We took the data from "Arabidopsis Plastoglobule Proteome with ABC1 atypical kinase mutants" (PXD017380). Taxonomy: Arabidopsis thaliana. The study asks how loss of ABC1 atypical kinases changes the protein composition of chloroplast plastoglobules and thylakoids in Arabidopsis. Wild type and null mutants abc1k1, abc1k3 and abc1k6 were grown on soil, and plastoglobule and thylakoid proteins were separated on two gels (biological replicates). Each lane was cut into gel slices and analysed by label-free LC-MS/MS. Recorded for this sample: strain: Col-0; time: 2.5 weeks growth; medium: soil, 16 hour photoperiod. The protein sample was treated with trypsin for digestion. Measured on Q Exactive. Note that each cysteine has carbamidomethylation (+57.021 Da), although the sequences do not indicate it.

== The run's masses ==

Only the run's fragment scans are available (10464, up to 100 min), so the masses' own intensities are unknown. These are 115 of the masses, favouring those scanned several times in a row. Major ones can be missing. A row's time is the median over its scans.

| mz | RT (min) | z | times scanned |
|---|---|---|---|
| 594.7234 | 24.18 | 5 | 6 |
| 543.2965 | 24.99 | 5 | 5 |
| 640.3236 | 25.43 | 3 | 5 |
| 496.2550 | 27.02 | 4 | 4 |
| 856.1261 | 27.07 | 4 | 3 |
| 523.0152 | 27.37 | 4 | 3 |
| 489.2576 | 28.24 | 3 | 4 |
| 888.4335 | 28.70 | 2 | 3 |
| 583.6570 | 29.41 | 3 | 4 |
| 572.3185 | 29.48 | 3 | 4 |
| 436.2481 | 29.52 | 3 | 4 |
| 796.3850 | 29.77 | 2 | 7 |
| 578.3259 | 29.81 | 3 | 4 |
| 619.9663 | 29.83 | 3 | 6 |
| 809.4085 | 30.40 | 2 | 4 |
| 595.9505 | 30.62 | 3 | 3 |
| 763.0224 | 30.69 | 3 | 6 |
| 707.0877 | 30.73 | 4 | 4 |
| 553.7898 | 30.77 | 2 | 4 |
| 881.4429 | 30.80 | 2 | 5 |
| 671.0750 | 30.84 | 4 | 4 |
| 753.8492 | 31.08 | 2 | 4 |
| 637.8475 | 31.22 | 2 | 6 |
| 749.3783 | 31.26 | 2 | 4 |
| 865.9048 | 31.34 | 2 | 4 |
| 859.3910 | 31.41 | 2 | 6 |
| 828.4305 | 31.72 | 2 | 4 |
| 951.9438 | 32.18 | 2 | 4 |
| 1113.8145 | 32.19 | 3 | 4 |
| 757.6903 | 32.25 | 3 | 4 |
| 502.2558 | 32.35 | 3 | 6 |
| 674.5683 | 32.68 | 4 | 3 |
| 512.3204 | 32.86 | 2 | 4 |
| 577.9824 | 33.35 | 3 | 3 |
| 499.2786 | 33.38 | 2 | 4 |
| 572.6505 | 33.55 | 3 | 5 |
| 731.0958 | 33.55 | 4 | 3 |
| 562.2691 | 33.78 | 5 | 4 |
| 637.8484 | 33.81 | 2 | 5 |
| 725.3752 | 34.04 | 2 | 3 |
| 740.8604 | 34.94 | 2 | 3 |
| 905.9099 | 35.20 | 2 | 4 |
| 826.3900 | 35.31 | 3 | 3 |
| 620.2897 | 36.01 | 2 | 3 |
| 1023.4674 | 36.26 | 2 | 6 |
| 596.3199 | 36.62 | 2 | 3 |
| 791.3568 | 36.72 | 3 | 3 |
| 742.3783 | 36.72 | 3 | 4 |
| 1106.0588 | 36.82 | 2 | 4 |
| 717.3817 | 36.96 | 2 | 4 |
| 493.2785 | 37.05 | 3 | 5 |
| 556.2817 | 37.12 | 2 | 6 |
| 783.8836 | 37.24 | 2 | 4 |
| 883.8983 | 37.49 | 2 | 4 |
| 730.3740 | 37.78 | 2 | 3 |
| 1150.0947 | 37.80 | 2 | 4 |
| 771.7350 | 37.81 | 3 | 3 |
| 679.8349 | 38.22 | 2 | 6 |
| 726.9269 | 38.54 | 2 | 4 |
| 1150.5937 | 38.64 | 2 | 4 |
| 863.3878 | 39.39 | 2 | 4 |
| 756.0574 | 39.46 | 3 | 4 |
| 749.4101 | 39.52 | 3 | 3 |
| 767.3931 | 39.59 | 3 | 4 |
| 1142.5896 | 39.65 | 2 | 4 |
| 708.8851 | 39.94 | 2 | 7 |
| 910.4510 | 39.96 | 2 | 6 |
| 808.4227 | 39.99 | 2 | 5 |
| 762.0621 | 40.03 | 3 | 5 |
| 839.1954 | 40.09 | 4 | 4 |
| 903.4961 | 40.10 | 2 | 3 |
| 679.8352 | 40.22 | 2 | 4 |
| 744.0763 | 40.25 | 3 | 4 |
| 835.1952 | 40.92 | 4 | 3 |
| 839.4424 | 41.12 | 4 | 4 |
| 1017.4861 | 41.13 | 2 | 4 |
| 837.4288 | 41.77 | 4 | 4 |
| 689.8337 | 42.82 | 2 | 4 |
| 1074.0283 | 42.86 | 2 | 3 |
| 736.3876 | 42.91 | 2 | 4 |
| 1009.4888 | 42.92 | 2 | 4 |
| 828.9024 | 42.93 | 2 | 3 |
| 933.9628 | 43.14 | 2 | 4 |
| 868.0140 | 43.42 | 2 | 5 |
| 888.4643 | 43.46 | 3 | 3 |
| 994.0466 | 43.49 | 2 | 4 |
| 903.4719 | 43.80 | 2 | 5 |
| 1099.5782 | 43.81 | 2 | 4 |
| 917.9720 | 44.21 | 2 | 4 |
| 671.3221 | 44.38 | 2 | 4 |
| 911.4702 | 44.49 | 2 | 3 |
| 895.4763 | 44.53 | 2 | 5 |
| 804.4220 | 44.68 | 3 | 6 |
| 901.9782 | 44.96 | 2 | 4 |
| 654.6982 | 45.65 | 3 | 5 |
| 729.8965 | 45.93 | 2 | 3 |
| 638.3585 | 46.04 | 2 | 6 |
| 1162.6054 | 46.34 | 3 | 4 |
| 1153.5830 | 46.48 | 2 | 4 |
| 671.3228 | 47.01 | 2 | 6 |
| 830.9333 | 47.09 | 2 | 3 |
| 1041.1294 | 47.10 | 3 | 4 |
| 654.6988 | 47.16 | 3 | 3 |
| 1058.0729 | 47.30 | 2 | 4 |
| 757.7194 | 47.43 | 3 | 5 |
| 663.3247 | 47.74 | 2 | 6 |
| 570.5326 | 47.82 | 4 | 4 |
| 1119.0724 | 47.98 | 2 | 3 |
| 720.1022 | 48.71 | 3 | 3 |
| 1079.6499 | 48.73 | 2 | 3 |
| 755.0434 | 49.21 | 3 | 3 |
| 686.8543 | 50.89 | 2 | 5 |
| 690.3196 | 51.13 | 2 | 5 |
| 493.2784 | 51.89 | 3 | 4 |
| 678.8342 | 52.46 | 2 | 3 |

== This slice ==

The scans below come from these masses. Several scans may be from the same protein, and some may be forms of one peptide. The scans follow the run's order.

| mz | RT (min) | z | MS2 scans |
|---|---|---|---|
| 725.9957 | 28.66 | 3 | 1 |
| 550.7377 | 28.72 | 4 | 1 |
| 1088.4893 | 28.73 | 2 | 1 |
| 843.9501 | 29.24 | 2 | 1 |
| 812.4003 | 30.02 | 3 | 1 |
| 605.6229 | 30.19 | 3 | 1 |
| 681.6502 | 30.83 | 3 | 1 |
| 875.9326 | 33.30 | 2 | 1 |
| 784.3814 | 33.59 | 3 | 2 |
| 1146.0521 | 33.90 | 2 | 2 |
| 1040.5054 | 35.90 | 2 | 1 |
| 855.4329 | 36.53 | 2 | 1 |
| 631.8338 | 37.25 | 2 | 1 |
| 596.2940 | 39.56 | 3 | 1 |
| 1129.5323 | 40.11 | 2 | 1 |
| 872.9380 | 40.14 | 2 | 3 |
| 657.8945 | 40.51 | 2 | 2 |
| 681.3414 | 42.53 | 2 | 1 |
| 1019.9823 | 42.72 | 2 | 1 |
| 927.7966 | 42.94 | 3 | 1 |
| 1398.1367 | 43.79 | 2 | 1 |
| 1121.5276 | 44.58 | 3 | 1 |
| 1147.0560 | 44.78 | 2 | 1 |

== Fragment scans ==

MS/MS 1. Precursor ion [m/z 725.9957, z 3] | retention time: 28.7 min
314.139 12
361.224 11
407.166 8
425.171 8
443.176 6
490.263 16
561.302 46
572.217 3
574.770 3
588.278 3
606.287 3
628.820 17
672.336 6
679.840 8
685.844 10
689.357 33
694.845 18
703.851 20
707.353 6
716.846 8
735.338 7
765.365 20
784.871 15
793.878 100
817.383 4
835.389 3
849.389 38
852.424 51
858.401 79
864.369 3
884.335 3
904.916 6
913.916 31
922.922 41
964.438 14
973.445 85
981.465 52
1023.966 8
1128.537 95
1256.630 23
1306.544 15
Fragment assignments:
ion	m/z
y14²⁺	793.878
y9	1128.537
y17²⁺	973.445
y15²⁺	858.401
y8	981.465
y7	852.424
y5	561.302
y16²⁺	922.922
y15-H2O²⁺	849.389
y6	689.357
y16-H2O²⁺	913.916
y10	1256.630
y13²⁺	765.365
y10²⁺	628.820
y4	490.263
y14-H2O²⁺	784.871
b12-H2O	1306.544
y8-NH3	964.438
b3-H2O	314.139
y3	361.224
y18²⁺	1023.966
y6-NH3	672.336
b4-H2O	443.176
b5-H2O	572.217
y7-NH3	835.389
Hits:
  ETTEEGSGEKFEYQAEVSR (very high, 99%)

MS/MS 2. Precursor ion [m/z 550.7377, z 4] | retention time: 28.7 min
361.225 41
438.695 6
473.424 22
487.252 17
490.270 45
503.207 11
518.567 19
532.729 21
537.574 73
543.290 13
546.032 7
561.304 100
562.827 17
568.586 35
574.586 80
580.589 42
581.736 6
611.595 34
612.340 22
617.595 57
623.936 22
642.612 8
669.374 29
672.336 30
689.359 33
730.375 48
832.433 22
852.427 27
Relative to scan 1, this peptide measures about 23.96 Da heavier. The peaks in common include that scan's y3, y4, y5, y6 and y7.
Fragment assignments:
ion	m/z
y5	561.304
y14³⁺	537.574
y4	490.270
y15³⁺	580.589
y3	361.225
y6	689.359
y6-NH3	672.336
y7	852.427
y13³⁺	518.567
y5-H2O	543.290
y8²⁺	503.207
Hits:
  ETTEEGSGEKFEYQAEVSR and an aluminium ion in place of three protons (+23.958 Da), position not fixed by the fragments (high, 90%)

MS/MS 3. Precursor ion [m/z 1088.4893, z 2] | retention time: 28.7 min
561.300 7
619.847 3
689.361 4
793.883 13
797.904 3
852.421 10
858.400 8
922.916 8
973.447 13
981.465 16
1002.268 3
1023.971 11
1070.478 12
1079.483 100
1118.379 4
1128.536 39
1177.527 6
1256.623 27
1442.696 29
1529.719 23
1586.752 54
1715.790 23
Same neutral mass as scan 1, at another charge and at about the same time. Recurring here: that scan's y8, y9, y10, y14²⁺, y15²⁺, y16²⁺, y17²⁺ and y18²⁺.
Fragment assignments:
ion	m/z
parent-H2O²⁺	1079.483
y14	1586.752
y9	1128.536
y12	1442.696
y10	1256.623
y13	1529.719
y15	1715.790
y8	981.465
y17²⁺	973.447
y14²⁺	793.883
y18²⁺	1023.971
y7	852.421
y15²⁺	858.400
y16²⁺	922.916
y5	561.300
y6	689.361
Hits:
  ETTEEGSGEKFEYQAEVSR (very high, 99%)

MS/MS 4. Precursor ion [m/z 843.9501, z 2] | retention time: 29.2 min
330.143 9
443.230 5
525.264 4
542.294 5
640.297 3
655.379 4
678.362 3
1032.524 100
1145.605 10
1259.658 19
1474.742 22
Fragment assignments:
ion	m/z
y9	1032.524
y13	1474.742
y11	1259.658
y10	1145.605
int. SQN	330.143
b5	542.294
b6	655.379
b5-NH3	525.264
y6	678.362
Hits:
  VISQNLPQETTTVEK (high, 90%)

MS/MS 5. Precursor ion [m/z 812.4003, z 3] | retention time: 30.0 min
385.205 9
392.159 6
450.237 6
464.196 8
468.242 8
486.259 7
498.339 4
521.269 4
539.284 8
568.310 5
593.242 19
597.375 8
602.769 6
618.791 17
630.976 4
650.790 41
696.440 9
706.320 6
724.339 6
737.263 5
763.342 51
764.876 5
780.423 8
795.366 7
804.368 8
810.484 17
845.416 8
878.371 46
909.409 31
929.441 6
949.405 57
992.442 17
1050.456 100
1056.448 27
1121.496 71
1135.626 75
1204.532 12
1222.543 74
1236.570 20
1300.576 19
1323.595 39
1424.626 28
Fragment assignments:
ion	m/z
b13	1135.626
y11²⁺	650.790
y8	909.409
y9	1056.448
y11-CH4SO	1236.570
y11	1300.576
y11-CH4SO²⁺	618.791
b9	810.484
b7	696.440
b6	597.375
y8-CH4SO	845.416
y6	724.339
y6-H2O	706.320
b13²⁺	568.310
Hits:
  KIGQVAVGGPGGNPFM[Oxidation]GQQM[Oxidation]SSQK (high, 90%)

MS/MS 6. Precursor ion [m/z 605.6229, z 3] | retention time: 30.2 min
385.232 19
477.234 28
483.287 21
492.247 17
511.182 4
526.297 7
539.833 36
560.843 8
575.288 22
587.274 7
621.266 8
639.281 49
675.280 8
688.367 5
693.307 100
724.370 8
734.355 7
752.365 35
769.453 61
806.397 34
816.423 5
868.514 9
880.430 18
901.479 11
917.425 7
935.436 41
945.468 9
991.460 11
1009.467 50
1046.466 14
Fragment assignments:
ion	m/z
y6	693.307
b8	1009.467
b5	639.281
y8	935.436
b6	752.365
y7	806.397
y4	477.234
b5-CH4SO	575.288
b7	880.430
b4	492.247
y9-NH3	1046.466
b8-H2O	991.460
b8-CH4SO	945.468
a6	724.370
b5-H2O	621.266
b6-H2O	734.355
y8-H2O	917.425
b6-CH4SO	688.367
b7-CH4SO	816.423
Hits:
  KTFDM[Oxidation]IQEISESENK (very high, 99%)

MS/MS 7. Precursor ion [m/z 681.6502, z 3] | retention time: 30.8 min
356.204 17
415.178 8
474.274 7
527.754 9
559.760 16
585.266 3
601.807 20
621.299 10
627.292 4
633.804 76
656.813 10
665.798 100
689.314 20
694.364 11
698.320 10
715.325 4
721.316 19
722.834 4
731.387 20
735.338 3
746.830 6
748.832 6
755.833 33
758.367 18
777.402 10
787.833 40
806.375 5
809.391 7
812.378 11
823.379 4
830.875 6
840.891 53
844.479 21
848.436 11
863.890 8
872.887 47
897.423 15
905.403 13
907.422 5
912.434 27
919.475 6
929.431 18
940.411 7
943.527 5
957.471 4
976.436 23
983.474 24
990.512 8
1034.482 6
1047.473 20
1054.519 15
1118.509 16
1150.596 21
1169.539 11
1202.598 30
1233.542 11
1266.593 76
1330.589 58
Fragment assignments:
ion	m/z
y12²⁺	665.798
y12-CH4SO	1266.593
y12-CH4SO²⁺	633.804
y12	1330.589
y16-CH4SO²⁺	840.891
y16²⁺	872.887
y14²⁺	787.833
y14-CH4SO²⁺	755.833
y8-CH4SO	912.434
y9-CH4SO	983.474
y8	976.436
y9	1047.473
y13-H2O²⁺	721.316
y6	758.367
y17²⁺	929.431
y10²⁺	559.760
y10	1118.509
y17-CH4SO²⁺	897.423
y7	905.403
y6-CH4SO	694.364
y11-CH4SO	1169.539
y11	1233.542
y5	621.299
y16-H2O²⁺	863.890
y4	474.274
b9-H2O	907.422
Hits:
  NALGIDEPDAAAM[Oxidation]HM[Oxidation]EIGR (very high, 99%)

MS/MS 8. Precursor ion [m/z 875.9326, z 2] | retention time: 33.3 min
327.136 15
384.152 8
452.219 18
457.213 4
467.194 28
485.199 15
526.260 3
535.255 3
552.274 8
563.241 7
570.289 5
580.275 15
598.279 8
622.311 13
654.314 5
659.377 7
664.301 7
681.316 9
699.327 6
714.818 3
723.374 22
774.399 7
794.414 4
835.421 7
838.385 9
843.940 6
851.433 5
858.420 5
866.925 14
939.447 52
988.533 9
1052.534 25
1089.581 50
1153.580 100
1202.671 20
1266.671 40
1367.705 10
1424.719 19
Fragment assignments:
ion	m/z
y11	1153.580
y9	939.447
y11-CH4SO	1089.581
y12	1266.671
b5-H2O	467.194
y10	1052.534
y7	723.374
y12-CH4SO	1202.671
y14	1424.719
y4	452.219
b5	485.199
b6-H2O	580.275
b3	327.136
parent-H2O²⁺	866.925
y6	622.311
y13	1367.705
y10-CH4SO	988.533
y8	838.385
b7-H2O	681.316
b4	384.152
b6	598.279
y8-CH4SO	774.399
y7-CH4SO	659.377
b7	699.327
a6	570.289
b8-H2O	794.414
Hits:
  PDNGTITITDTGIGM[Oxidation]TK (very high, 99%)

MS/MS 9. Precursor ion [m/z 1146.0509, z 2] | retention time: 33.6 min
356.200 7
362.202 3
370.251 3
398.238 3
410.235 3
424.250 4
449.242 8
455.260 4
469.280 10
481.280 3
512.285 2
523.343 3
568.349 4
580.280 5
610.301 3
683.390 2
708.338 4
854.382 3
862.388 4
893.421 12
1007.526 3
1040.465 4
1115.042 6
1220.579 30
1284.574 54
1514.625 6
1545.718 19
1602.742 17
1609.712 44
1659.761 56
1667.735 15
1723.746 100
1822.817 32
Fragment assignments:
ion	m/z
y17	1723.746
y17-CH4SO	1659.761
y11	1284.574
y15	1609.712
y18	1822.817
y11-CH4SO	1220.579
y15-CH4SO	1545.718
y16-CH4SO	1602.742
y8	893.421
b5	469.280
y4	449.242
y5	580.280
y17²⁺	862.388
b6	568.349
y6	708.338
y9	1040.465
y3	362.202
b4	398.238
b12	1007.526
Hits:
  IGQVAVGGPGGNPFM[Oxidation]GQQMSSQK (very high, 99%)

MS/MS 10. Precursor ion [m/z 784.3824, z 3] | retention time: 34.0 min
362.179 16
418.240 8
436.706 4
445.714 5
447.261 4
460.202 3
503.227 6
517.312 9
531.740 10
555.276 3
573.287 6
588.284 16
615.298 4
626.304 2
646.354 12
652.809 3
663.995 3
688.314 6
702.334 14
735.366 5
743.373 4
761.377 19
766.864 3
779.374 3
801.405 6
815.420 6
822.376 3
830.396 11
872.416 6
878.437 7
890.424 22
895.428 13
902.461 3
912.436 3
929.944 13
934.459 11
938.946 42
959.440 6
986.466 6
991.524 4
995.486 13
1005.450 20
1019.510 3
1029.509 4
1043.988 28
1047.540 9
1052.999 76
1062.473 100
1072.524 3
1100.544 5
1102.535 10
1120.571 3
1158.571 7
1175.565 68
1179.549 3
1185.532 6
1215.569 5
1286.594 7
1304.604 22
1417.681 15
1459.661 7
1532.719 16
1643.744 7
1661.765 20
Fragment assignments:
ion	m/z
y9	1062.473
y18²⁺	1052.999
y10	1175.565
y16²⁺	938.946
y18-H2O²⁺	1043.988
y7	890.424
y11	1304.604
y8	1005.450
y14	1661.765
y6	761.377
y10²⁺	588.284
y13	1532.719
y12	1417.681
y18³⁺	702.334
y15²⁺	895.428
y17²⁺	995.486
y16-H2O²⁺	929.944
y5	646.354
b8	934.459
y9²⁺	531.740
y19²⁺	1102.535
y4	517.312
b9	1047.540
y3	418.240
b10-H2O	1158.571
y11-H2O	1286.594
y14-H2O	1643.744
y7-H2O	872.416
y8²⁺	503.227
y17-H2O²⁺	986.466
b7-H2O	801.405
y7²⁺	445.714
y6-H2O	743.373
y7-H2O²⁺	436.706
y13²⁺	766.864
y17³⁺	663.995
y11²⁺	652.809
int. SKED	460.202
y14-H2O²⁺	822.376
Hits:
  FVDISKEDLELGDEDEVKDR (very high, 99%)

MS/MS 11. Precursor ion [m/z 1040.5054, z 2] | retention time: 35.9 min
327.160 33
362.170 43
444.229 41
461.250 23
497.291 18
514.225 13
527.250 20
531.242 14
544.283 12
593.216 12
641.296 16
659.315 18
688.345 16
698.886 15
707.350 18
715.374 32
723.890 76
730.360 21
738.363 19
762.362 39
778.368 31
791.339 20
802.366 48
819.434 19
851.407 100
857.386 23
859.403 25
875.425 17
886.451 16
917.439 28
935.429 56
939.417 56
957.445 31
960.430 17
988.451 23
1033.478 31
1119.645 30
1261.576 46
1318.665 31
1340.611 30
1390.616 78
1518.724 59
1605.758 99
Against scan 10, the neutral mass is about 271.13 Da lighter. Shifted by that mass, divided by the ion's charge: scan 10's y9 to 791.339 (y7 here), y11 to 1033.478 (y9 here), y13 to 1261.576 (y11 here), y14 to 1390.616 (y12 here), y18²⁺ to 917.439 (y16²⁺ here).
Fragment assignments:
ion	m/z
y15-NH3²⁺	851.407
y14	1605.758
y12	1390.616
y13	1518.724
y11	1261.576
b3	362.170
y9	1033.478
y16²⁺	917.439
y7	791.339
b7	819.434
b5-H2O	544.283
Hits:
  FVDISKEDLELGDEDEVK (high, 90%)

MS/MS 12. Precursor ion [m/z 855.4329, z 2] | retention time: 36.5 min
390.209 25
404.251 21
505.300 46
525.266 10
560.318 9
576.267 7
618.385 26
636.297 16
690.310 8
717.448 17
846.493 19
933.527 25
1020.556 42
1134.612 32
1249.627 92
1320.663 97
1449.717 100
Fragment assignments:
ion	m/z
y14	1449.717
y13	1320.663
y12	1249.627
y5	505.300
y10	1020.556
y11	1134.612
y6	618.385
y9	933.527
y4	404.251
y8	846.493
y7	717.448
b6	690.310
b5	576.267
Hits:
  FLEADNSSEVLTGISK (very high, 99%)

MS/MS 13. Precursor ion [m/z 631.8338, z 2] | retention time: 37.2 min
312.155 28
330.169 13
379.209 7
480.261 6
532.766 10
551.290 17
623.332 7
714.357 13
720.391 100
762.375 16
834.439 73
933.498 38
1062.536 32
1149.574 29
Fragment assignments:
ion	m/z
y6	720.391
y7	834.439
y8	933.498
y9	1062.536
y10	1149.574
b3-H2O	312.155
b3	330.169
y3	379.209
y5	623.332
Hits:
  LSEVNPMLGFR (very high, 99%)

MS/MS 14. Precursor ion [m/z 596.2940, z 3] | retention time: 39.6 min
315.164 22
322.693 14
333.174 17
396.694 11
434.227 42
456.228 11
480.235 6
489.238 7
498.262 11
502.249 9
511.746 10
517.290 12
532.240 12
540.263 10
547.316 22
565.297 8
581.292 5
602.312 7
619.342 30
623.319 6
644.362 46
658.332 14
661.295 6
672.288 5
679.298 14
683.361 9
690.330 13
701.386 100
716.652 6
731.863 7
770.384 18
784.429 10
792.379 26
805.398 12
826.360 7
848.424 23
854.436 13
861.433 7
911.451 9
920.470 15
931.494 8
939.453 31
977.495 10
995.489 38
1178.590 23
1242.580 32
Fragment assignments:
ion	m/z
y7	701.386
y6	644.362
y4	434.227
y9	995.489
y11	1242.580
b7	939.453
b6	792.379
y8	848.424
y11-CH4SO	1178.590
y3-H2O	315.164
y5	547.316
y3	333.174
y12²⁺	690.330
b6²⁺	396.694
y9-H2O	977.495
y7-H2O	683.361
y9-CH4SO	931.494
y9-H2O²⁺	489.238
b5	602.312
Hits:
  IFFHGW[Trp->Kynurenin]FM[Oxidation]GPLTEGK (high, 90%)

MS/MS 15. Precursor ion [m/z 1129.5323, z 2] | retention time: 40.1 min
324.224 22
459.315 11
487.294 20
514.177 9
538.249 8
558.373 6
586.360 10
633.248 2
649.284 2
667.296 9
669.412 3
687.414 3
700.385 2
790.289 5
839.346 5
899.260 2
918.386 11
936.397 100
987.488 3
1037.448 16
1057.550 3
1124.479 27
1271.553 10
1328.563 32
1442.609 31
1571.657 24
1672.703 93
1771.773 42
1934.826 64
Fragment assignments:
ion	m/z
y8	936.397
y15	1672.703
y17	1934.826
y16	1771.773
y12	1328.563
y13	1442.609
y10	1124.479
y14	1571.657
b4	487.294
y9	1037.448
y8-H2O	918.386
b5	586.360
y11	1271.553
int. PGDED	514.177
y5	667.296
y4	538.249
y7	839.346
b6	687.414
y5-H2O	649.284
Hits:
  PLIYVTENGFSTPGDEDFEK (very high, 99%)

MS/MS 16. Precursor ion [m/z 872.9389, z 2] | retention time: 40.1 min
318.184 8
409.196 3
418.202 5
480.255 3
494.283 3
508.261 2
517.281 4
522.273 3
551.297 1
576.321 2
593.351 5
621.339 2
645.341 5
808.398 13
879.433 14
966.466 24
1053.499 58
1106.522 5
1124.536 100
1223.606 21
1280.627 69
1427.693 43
Fragment assignments:
ion	m/z
y11	1124.536
y13	1280.627
y10	1053.499
y14	1427.693
y9	966.466
y12	1223.606
y8	879.433
y7	808.398
b3	318.184
y4	418.202
y11-H2O	1106.522
y6	645.341
b5	522.273
b6	621.339
Hits:
  GFIFGVASSAYQVEGGR (very high, 99%)

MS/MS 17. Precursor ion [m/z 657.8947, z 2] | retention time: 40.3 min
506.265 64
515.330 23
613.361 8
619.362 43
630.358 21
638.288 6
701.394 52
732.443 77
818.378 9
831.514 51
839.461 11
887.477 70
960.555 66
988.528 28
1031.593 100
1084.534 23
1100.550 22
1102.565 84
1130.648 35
Fragment assignments:
ion	m/z
y9	1031.593
y6	732.443
y8	960.555
y4	506.265
y7	831.514
y5	619.362
y10	1130.648
Hits:
  LAVAEVLLPAYR (very high, 99%)

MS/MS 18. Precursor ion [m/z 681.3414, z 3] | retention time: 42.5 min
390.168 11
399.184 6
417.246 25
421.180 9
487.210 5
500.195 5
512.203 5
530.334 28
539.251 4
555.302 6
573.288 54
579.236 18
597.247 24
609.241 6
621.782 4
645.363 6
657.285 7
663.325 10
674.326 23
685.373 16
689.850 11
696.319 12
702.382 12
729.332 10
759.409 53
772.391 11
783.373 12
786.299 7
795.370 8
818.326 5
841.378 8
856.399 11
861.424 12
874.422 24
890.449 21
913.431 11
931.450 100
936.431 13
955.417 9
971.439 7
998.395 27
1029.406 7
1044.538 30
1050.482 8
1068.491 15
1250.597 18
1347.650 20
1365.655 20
Fragment assignments:
ion	m/z
y7	759.409
y4	530.334
y3	417.246
y13-H2O²⁺	674.326
y13	1365.655
y13-H2O	1347.650
y12-H2O	1250.597
y10	1068.491
y6	702.382
b8	861.424
y9	955.417
y10-H2O	1050.482
y5	645.363
Hits:
  FLSVTEPSLLGDGGDLEIR plus an aluminium ion in place of three protons (+23.958 Da), site not determined (high, 90%)

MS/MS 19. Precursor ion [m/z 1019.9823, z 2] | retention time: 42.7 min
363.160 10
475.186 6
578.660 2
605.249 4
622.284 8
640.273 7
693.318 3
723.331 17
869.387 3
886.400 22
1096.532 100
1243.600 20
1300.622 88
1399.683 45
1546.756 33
Fragment assignments:
ion	m/z
y8	1096.532
y10	1300.622
y11	1399.683
y12	1546.756
y6	886.400
y9	1243.600
y5	723.331
y4	622.284
b5	640.273
Hits:
  NYSQFVGFPIYTW[Dioxidation]QEK (high, 85%)

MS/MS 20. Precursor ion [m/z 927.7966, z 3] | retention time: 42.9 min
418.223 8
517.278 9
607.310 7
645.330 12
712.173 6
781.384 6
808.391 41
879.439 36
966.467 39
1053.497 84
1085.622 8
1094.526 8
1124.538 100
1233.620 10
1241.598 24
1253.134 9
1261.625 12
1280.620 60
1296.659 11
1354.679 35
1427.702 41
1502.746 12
Compared with scan 16, the neutral mass is about 1036.50 Da heavier. Shared peaks include that scan's y6, y7, y8, y9, y10, y11, y13 and y14. Shifted by that mass: that scan's b3 to 1354.679 (b12 here).
Fragment assignments:
ion	m/z
y11	1124.538
y10	1053.497
y13	1280.620
y7	808.391
y14	1427.702
y9	966.467
y8	879.439
b12	1354.679
b11	1241.598
y6	645.330
y5	517.278
b10	1094.526
Hits:
  LFNSGNFEKGFIFGVASSAYQVEGGR (high, 90%)

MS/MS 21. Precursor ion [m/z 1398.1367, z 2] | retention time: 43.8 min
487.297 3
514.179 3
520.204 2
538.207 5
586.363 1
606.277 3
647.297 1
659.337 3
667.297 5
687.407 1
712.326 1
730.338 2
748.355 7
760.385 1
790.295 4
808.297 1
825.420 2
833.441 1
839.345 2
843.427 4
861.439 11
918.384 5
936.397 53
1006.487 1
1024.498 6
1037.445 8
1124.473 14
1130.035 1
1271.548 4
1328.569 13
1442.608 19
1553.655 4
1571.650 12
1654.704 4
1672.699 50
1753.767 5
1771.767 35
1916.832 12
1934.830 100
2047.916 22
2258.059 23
Against scan 15, this peptide measures about 537.21 Da heavier. The peaks in common include scan 15's y10, y11, y12, y13, y14, y15, y16 and y17. Shifted by that mass: that scan's b4 to 1024.498 (b9 here).
Fragment assignments:
ion	m/z
y17	1934.830
y8	936.397
y15	1672.699
y16	1771.767
y20	2258.059
y18	2047.916
y13	1442.608
y10	1124.473
y12	1328.569
y14	1571.650
y17-H2O	1916.832
b8	861.439
y9	1037.445
b7	748.355
b9	1024.498
y8-H2O	918.384
y16-H2O	1753.767
y5	667.297
y11	1271.548
y14-H2O	1553.655
y15-H2O	1654.704
b8-H2O	843.427
int. PGDED	514.179
b7-H2O	730.338
y7	839.345
b5-H2O	520.204
int. PLIYV	586.363
b9-H2O	1006.487
a8	833.441
int. PLIYVT	687.407
Hits:
  TTYGDPLIYVTENGFSTPGDEDFEK (very high, 99%)

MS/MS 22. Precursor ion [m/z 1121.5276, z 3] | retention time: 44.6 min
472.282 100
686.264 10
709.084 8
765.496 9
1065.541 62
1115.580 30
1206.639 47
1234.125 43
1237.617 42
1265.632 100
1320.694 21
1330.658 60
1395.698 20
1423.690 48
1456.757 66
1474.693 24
Fragment assignments:
ion	m/z
y4	472.282
y23²⁺	1265.632
y19²⁺	1065.541
y11	1206.639
b7-H2O	686.264
Hits:
  AESETGEEGPM[Oxidation]VTESDIQHIVSSW[Trp->Kynurenin]TGIPVEK (very low, 30%)

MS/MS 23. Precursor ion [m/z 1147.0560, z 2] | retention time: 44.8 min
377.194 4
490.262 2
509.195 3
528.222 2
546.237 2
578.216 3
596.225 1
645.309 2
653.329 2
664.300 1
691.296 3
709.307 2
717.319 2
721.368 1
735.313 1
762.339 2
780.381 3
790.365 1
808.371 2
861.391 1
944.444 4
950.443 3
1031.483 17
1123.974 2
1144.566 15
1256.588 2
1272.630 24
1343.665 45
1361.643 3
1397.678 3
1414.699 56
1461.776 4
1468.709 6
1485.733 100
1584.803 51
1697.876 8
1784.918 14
Fragment assignments:
ion	m/z
y13	1485.733
y12	1414.699
y14	1584.803
y11	1343.665
y10	1272.630
y8	1031.483
y9	1144.566
y16	1784.918
y15	1697.876
y13-NH3	1468.709
y7	944.444
b6-H2O	691.296
b9	950.443
a7	780.381
b4	509.195
y12-NH3	1397.678
b5-H2O	578.216
y4	490.262
y5	653.329
b6	709.307
b7	808.371
b8-H2O	861.391
b7-H2O	790.365
b5	596.225
Hits:
  YTDESLVAAAQLSYQYISDR (very high, 99%)

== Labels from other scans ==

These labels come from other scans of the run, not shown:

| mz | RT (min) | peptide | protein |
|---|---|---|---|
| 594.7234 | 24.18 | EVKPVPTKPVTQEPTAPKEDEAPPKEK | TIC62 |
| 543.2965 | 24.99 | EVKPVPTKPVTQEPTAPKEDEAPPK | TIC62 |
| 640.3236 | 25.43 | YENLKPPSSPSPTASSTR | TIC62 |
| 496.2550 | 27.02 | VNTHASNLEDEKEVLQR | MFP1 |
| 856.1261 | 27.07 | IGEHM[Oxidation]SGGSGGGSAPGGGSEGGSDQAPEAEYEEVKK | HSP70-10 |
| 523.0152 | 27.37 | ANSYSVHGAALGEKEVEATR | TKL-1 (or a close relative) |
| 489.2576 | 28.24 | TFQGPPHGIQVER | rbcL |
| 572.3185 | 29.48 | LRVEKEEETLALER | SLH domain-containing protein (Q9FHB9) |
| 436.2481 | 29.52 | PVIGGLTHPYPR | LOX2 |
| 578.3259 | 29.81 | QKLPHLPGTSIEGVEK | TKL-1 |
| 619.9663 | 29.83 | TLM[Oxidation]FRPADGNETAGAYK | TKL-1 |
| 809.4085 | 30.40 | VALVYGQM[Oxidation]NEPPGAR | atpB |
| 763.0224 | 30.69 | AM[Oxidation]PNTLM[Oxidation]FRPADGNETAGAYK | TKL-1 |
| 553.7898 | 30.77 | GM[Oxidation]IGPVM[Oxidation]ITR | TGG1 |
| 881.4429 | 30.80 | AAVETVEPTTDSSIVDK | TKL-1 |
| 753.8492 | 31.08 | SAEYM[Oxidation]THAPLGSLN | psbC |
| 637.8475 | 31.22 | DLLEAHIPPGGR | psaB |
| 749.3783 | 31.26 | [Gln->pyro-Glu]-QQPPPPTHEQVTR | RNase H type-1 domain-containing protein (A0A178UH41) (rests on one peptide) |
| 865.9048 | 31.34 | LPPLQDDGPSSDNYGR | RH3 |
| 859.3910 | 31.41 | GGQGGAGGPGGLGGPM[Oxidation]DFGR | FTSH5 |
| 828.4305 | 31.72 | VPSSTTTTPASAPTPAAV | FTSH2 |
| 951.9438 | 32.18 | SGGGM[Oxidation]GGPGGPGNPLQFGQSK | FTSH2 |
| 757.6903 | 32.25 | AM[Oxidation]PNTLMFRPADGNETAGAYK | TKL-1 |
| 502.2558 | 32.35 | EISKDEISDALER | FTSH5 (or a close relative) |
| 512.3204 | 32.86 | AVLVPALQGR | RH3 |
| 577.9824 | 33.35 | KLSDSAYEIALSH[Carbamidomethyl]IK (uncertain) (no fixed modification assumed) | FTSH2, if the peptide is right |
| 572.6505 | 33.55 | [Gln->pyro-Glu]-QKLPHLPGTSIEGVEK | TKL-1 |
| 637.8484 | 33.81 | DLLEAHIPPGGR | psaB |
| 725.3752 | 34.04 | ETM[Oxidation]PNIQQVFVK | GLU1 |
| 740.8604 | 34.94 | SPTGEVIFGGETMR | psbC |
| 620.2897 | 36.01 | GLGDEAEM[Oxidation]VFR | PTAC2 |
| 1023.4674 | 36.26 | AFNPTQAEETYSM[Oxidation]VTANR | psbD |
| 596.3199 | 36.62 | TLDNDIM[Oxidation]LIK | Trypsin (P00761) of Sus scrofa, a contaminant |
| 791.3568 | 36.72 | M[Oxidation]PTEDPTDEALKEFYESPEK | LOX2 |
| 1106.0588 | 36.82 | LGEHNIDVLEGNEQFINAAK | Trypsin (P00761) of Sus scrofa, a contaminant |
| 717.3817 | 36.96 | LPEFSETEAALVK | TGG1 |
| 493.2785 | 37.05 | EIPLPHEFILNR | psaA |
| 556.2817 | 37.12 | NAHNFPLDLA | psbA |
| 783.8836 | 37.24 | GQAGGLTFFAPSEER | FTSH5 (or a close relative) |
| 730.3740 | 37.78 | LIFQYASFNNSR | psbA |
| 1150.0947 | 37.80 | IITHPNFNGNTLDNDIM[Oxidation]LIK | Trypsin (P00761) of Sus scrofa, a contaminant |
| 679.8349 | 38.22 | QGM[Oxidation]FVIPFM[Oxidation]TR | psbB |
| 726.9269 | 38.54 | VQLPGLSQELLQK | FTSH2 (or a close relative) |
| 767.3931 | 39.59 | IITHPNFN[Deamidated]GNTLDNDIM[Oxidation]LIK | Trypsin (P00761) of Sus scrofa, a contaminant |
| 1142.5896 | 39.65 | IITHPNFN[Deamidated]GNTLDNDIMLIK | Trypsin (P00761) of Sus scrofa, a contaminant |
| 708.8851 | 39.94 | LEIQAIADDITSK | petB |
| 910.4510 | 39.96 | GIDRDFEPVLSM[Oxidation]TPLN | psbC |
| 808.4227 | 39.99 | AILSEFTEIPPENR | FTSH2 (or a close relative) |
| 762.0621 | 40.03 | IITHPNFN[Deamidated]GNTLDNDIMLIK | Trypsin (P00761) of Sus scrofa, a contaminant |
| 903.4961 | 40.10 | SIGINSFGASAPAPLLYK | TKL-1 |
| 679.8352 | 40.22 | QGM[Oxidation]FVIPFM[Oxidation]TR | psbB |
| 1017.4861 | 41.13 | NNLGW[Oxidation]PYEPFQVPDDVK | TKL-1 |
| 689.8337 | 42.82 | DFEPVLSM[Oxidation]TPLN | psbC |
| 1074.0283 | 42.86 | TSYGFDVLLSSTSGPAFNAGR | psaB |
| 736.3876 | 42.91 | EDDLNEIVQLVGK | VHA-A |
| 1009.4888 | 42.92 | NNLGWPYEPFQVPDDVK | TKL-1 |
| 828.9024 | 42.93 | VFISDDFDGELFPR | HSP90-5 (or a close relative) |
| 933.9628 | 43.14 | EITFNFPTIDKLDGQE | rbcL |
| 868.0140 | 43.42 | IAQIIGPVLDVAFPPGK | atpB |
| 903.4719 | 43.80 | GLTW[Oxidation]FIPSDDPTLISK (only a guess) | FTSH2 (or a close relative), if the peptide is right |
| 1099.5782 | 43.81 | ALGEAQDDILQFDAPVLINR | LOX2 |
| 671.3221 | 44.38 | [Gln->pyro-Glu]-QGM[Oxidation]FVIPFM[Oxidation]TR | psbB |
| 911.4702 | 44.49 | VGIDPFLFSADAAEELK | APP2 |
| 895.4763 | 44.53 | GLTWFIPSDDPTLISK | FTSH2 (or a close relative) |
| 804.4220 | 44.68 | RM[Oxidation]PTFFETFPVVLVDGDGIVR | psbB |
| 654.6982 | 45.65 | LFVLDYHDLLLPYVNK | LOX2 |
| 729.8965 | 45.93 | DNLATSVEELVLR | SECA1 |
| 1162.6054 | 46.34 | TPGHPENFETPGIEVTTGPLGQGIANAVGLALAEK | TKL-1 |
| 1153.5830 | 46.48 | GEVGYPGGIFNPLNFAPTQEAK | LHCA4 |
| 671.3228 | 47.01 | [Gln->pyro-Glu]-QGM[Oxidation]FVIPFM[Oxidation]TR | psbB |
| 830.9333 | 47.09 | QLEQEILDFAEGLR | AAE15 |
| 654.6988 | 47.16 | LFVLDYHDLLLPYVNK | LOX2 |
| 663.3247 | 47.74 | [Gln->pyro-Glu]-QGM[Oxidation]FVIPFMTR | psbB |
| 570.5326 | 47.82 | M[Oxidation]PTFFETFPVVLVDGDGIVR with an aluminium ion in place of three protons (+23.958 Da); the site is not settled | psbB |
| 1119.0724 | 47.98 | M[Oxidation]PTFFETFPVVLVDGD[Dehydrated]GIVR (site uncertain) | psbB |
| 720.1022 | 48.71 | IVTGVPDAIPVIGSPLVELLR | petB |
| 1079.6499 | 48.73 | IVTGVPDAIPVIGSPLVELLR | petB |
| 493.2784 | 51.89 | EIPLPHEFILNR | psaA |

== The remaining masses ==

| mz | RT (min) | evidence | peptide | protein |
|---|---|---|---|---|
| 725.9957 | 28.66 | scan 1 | ETTEEGSGEKFEYQAEVSR | HSP90-5 |
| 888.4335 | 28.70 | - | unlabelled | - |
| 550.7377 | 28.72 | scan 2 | ETTEEGSGEKFEYQAEVSR and an aluminium ion in place of three protons (+23.958 Da), position not fixed by the fragments | HSP90-5 |
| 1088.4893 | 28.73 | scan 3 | ETTEEGSGEKFEYQAEVSR | HSP90-5 |
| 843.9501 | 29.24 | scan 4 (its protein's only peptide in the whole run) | VISQNLPQETTTVEK | CBSCBSPB4 (rests on one peptide) |
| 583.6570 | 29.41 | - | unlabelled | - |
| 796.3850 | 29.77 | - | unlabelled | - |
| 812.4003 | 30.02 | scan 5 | KIGQVAVGGPGGNPFM[Oxidation]GQQM[Oxidation]SSQK | FTSH1 |
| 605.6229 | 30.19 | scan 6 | KTFDM[Oxidation]IQEISESENK | HSP90-5 |
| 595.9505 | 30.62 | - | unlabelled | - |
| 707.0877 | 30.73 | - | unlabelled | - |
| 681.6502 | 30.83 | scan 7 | NALGIDEPDAAAM[Oxidation]HM[Oxidation]EIGR | TIC110 |
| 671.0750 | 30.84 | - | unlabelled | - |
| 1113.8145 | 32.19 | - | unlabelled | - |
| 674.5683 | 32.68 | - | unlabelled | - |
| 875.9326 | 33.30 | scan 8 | PDNGTITITDTGIGM[Oxidation]TK | HSP90-5 |
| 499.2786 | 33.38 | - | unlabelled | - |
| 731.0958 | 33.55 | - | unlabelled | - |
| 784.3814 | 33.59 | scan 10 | FVDISKEDLELGDEDEVKDR | HSP90-5 |
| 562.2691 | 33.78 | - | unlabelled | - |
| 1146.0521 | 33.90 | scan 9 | IGQVAVGGPGGNPFM[Oxidation]GQQMSSQK | FTSH1 |
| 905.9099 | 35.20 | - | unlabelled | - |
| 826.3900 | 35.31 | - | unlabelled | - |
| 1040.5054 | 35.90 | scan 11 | FVDISKEDLELGDEDEVK | HSP90-5 |
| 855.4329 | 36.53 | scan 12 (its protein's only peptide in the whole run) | FLEADNSSEVLTGISK | WIT2 (rests on one peptide) |
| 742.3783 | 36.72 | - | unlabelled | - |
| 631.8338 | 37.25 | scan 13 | LSEVNPMLGFR | PPDK |
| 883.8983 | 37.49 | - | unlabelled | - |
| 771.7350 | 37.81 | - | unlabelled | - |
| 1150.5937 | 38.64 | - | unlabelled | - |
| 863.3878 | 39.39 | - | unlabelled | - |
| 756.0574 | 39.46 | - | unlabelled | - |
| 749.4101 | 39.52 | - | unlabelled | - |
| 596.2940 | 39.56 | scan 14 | IFFHGW[Trp->Kynurenin]FM[Oxidation]GPLTEGK | TGG1 |
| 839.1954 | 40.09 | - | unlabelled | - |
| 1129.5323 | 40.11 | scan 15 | PLIYVTENGFSTPGDEDFEK | TGG1 |
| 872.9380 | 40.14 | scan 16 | GFIFGVASSAYQVEGGR | TGG1 |
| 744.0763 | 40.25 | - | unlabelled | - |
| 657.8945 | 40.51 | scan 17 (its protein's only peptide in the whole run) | LAVAEVLLPAYR | EXO70A1 (rests on one peptide) |
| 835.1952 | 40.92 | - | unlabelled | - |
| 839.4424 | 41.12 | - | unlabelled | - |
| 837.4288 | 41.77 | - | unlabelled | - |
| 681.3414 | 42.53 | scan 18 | FLSVTEPSLLGDGGDLEIR with an aluminium ion in place of three protons (+23.958 Da) (unlocalised) | HSP90-5 |
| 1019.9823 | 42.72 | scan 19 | NYSQFVGFPIYTW[Dioxidation]QEK | HSP90-5 |
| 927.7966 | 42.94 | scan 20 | LFNSGNFEKGFIFGVASSAYQVEGGR | TGG1 |
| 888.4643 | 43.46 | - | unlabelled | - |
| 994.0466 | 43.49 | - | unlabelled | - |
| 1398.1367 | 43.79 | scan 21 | TTYGDPLIYVTENGFSTPGDEDFEK | TGG1 |
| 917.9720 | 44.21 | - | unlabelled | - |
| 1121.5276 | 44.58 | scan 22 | AESETGEEGPM[Oxidation]VTESDIQHIVSSW[Trp->Kynurenin]TGIPVEK (only a guess) | CLPC1, if the peptide is right |
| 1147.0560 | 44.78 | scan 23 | YTDESLVAAAQLSYQYISDR | CLPC1 |
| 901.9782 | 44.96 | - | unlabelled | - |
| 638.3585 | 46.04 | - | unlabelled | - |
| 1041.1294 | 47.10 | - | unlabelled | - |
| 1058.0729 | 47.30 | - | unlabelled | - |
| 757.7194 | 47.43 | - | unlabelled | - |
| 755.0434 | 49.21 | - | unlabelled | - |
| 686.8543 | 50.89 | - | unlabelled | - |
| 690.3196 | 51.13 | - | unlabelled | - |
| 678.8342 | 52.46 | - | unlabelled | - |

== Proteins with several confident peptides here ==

- Scans 1, 2, 3, 6, 8, 10, 11, 18 and 19: 7 peptides of Heat shock protein 90-5, chloroplastic (HSP90-5, Q9SIF2). These scans cover residues 69-87, 120-138, 143-159, 277-292, 460-474 and 584-603 of its 780 residues.
- Scans 5 and 9: 2 peptides of ATP-dependent zinc metalloprotease FTSH 1, chloroplastic (FTSH1, Q39102). These scans cover residues 625-648 of its 716 residues.
- Scans 14, 15, 16, 20 and 21: 5 peptides of Myrosinase 1 (TGG1, P37702). These scans cover residues 37-62, 298-312 and 409-433 of its 541 residues.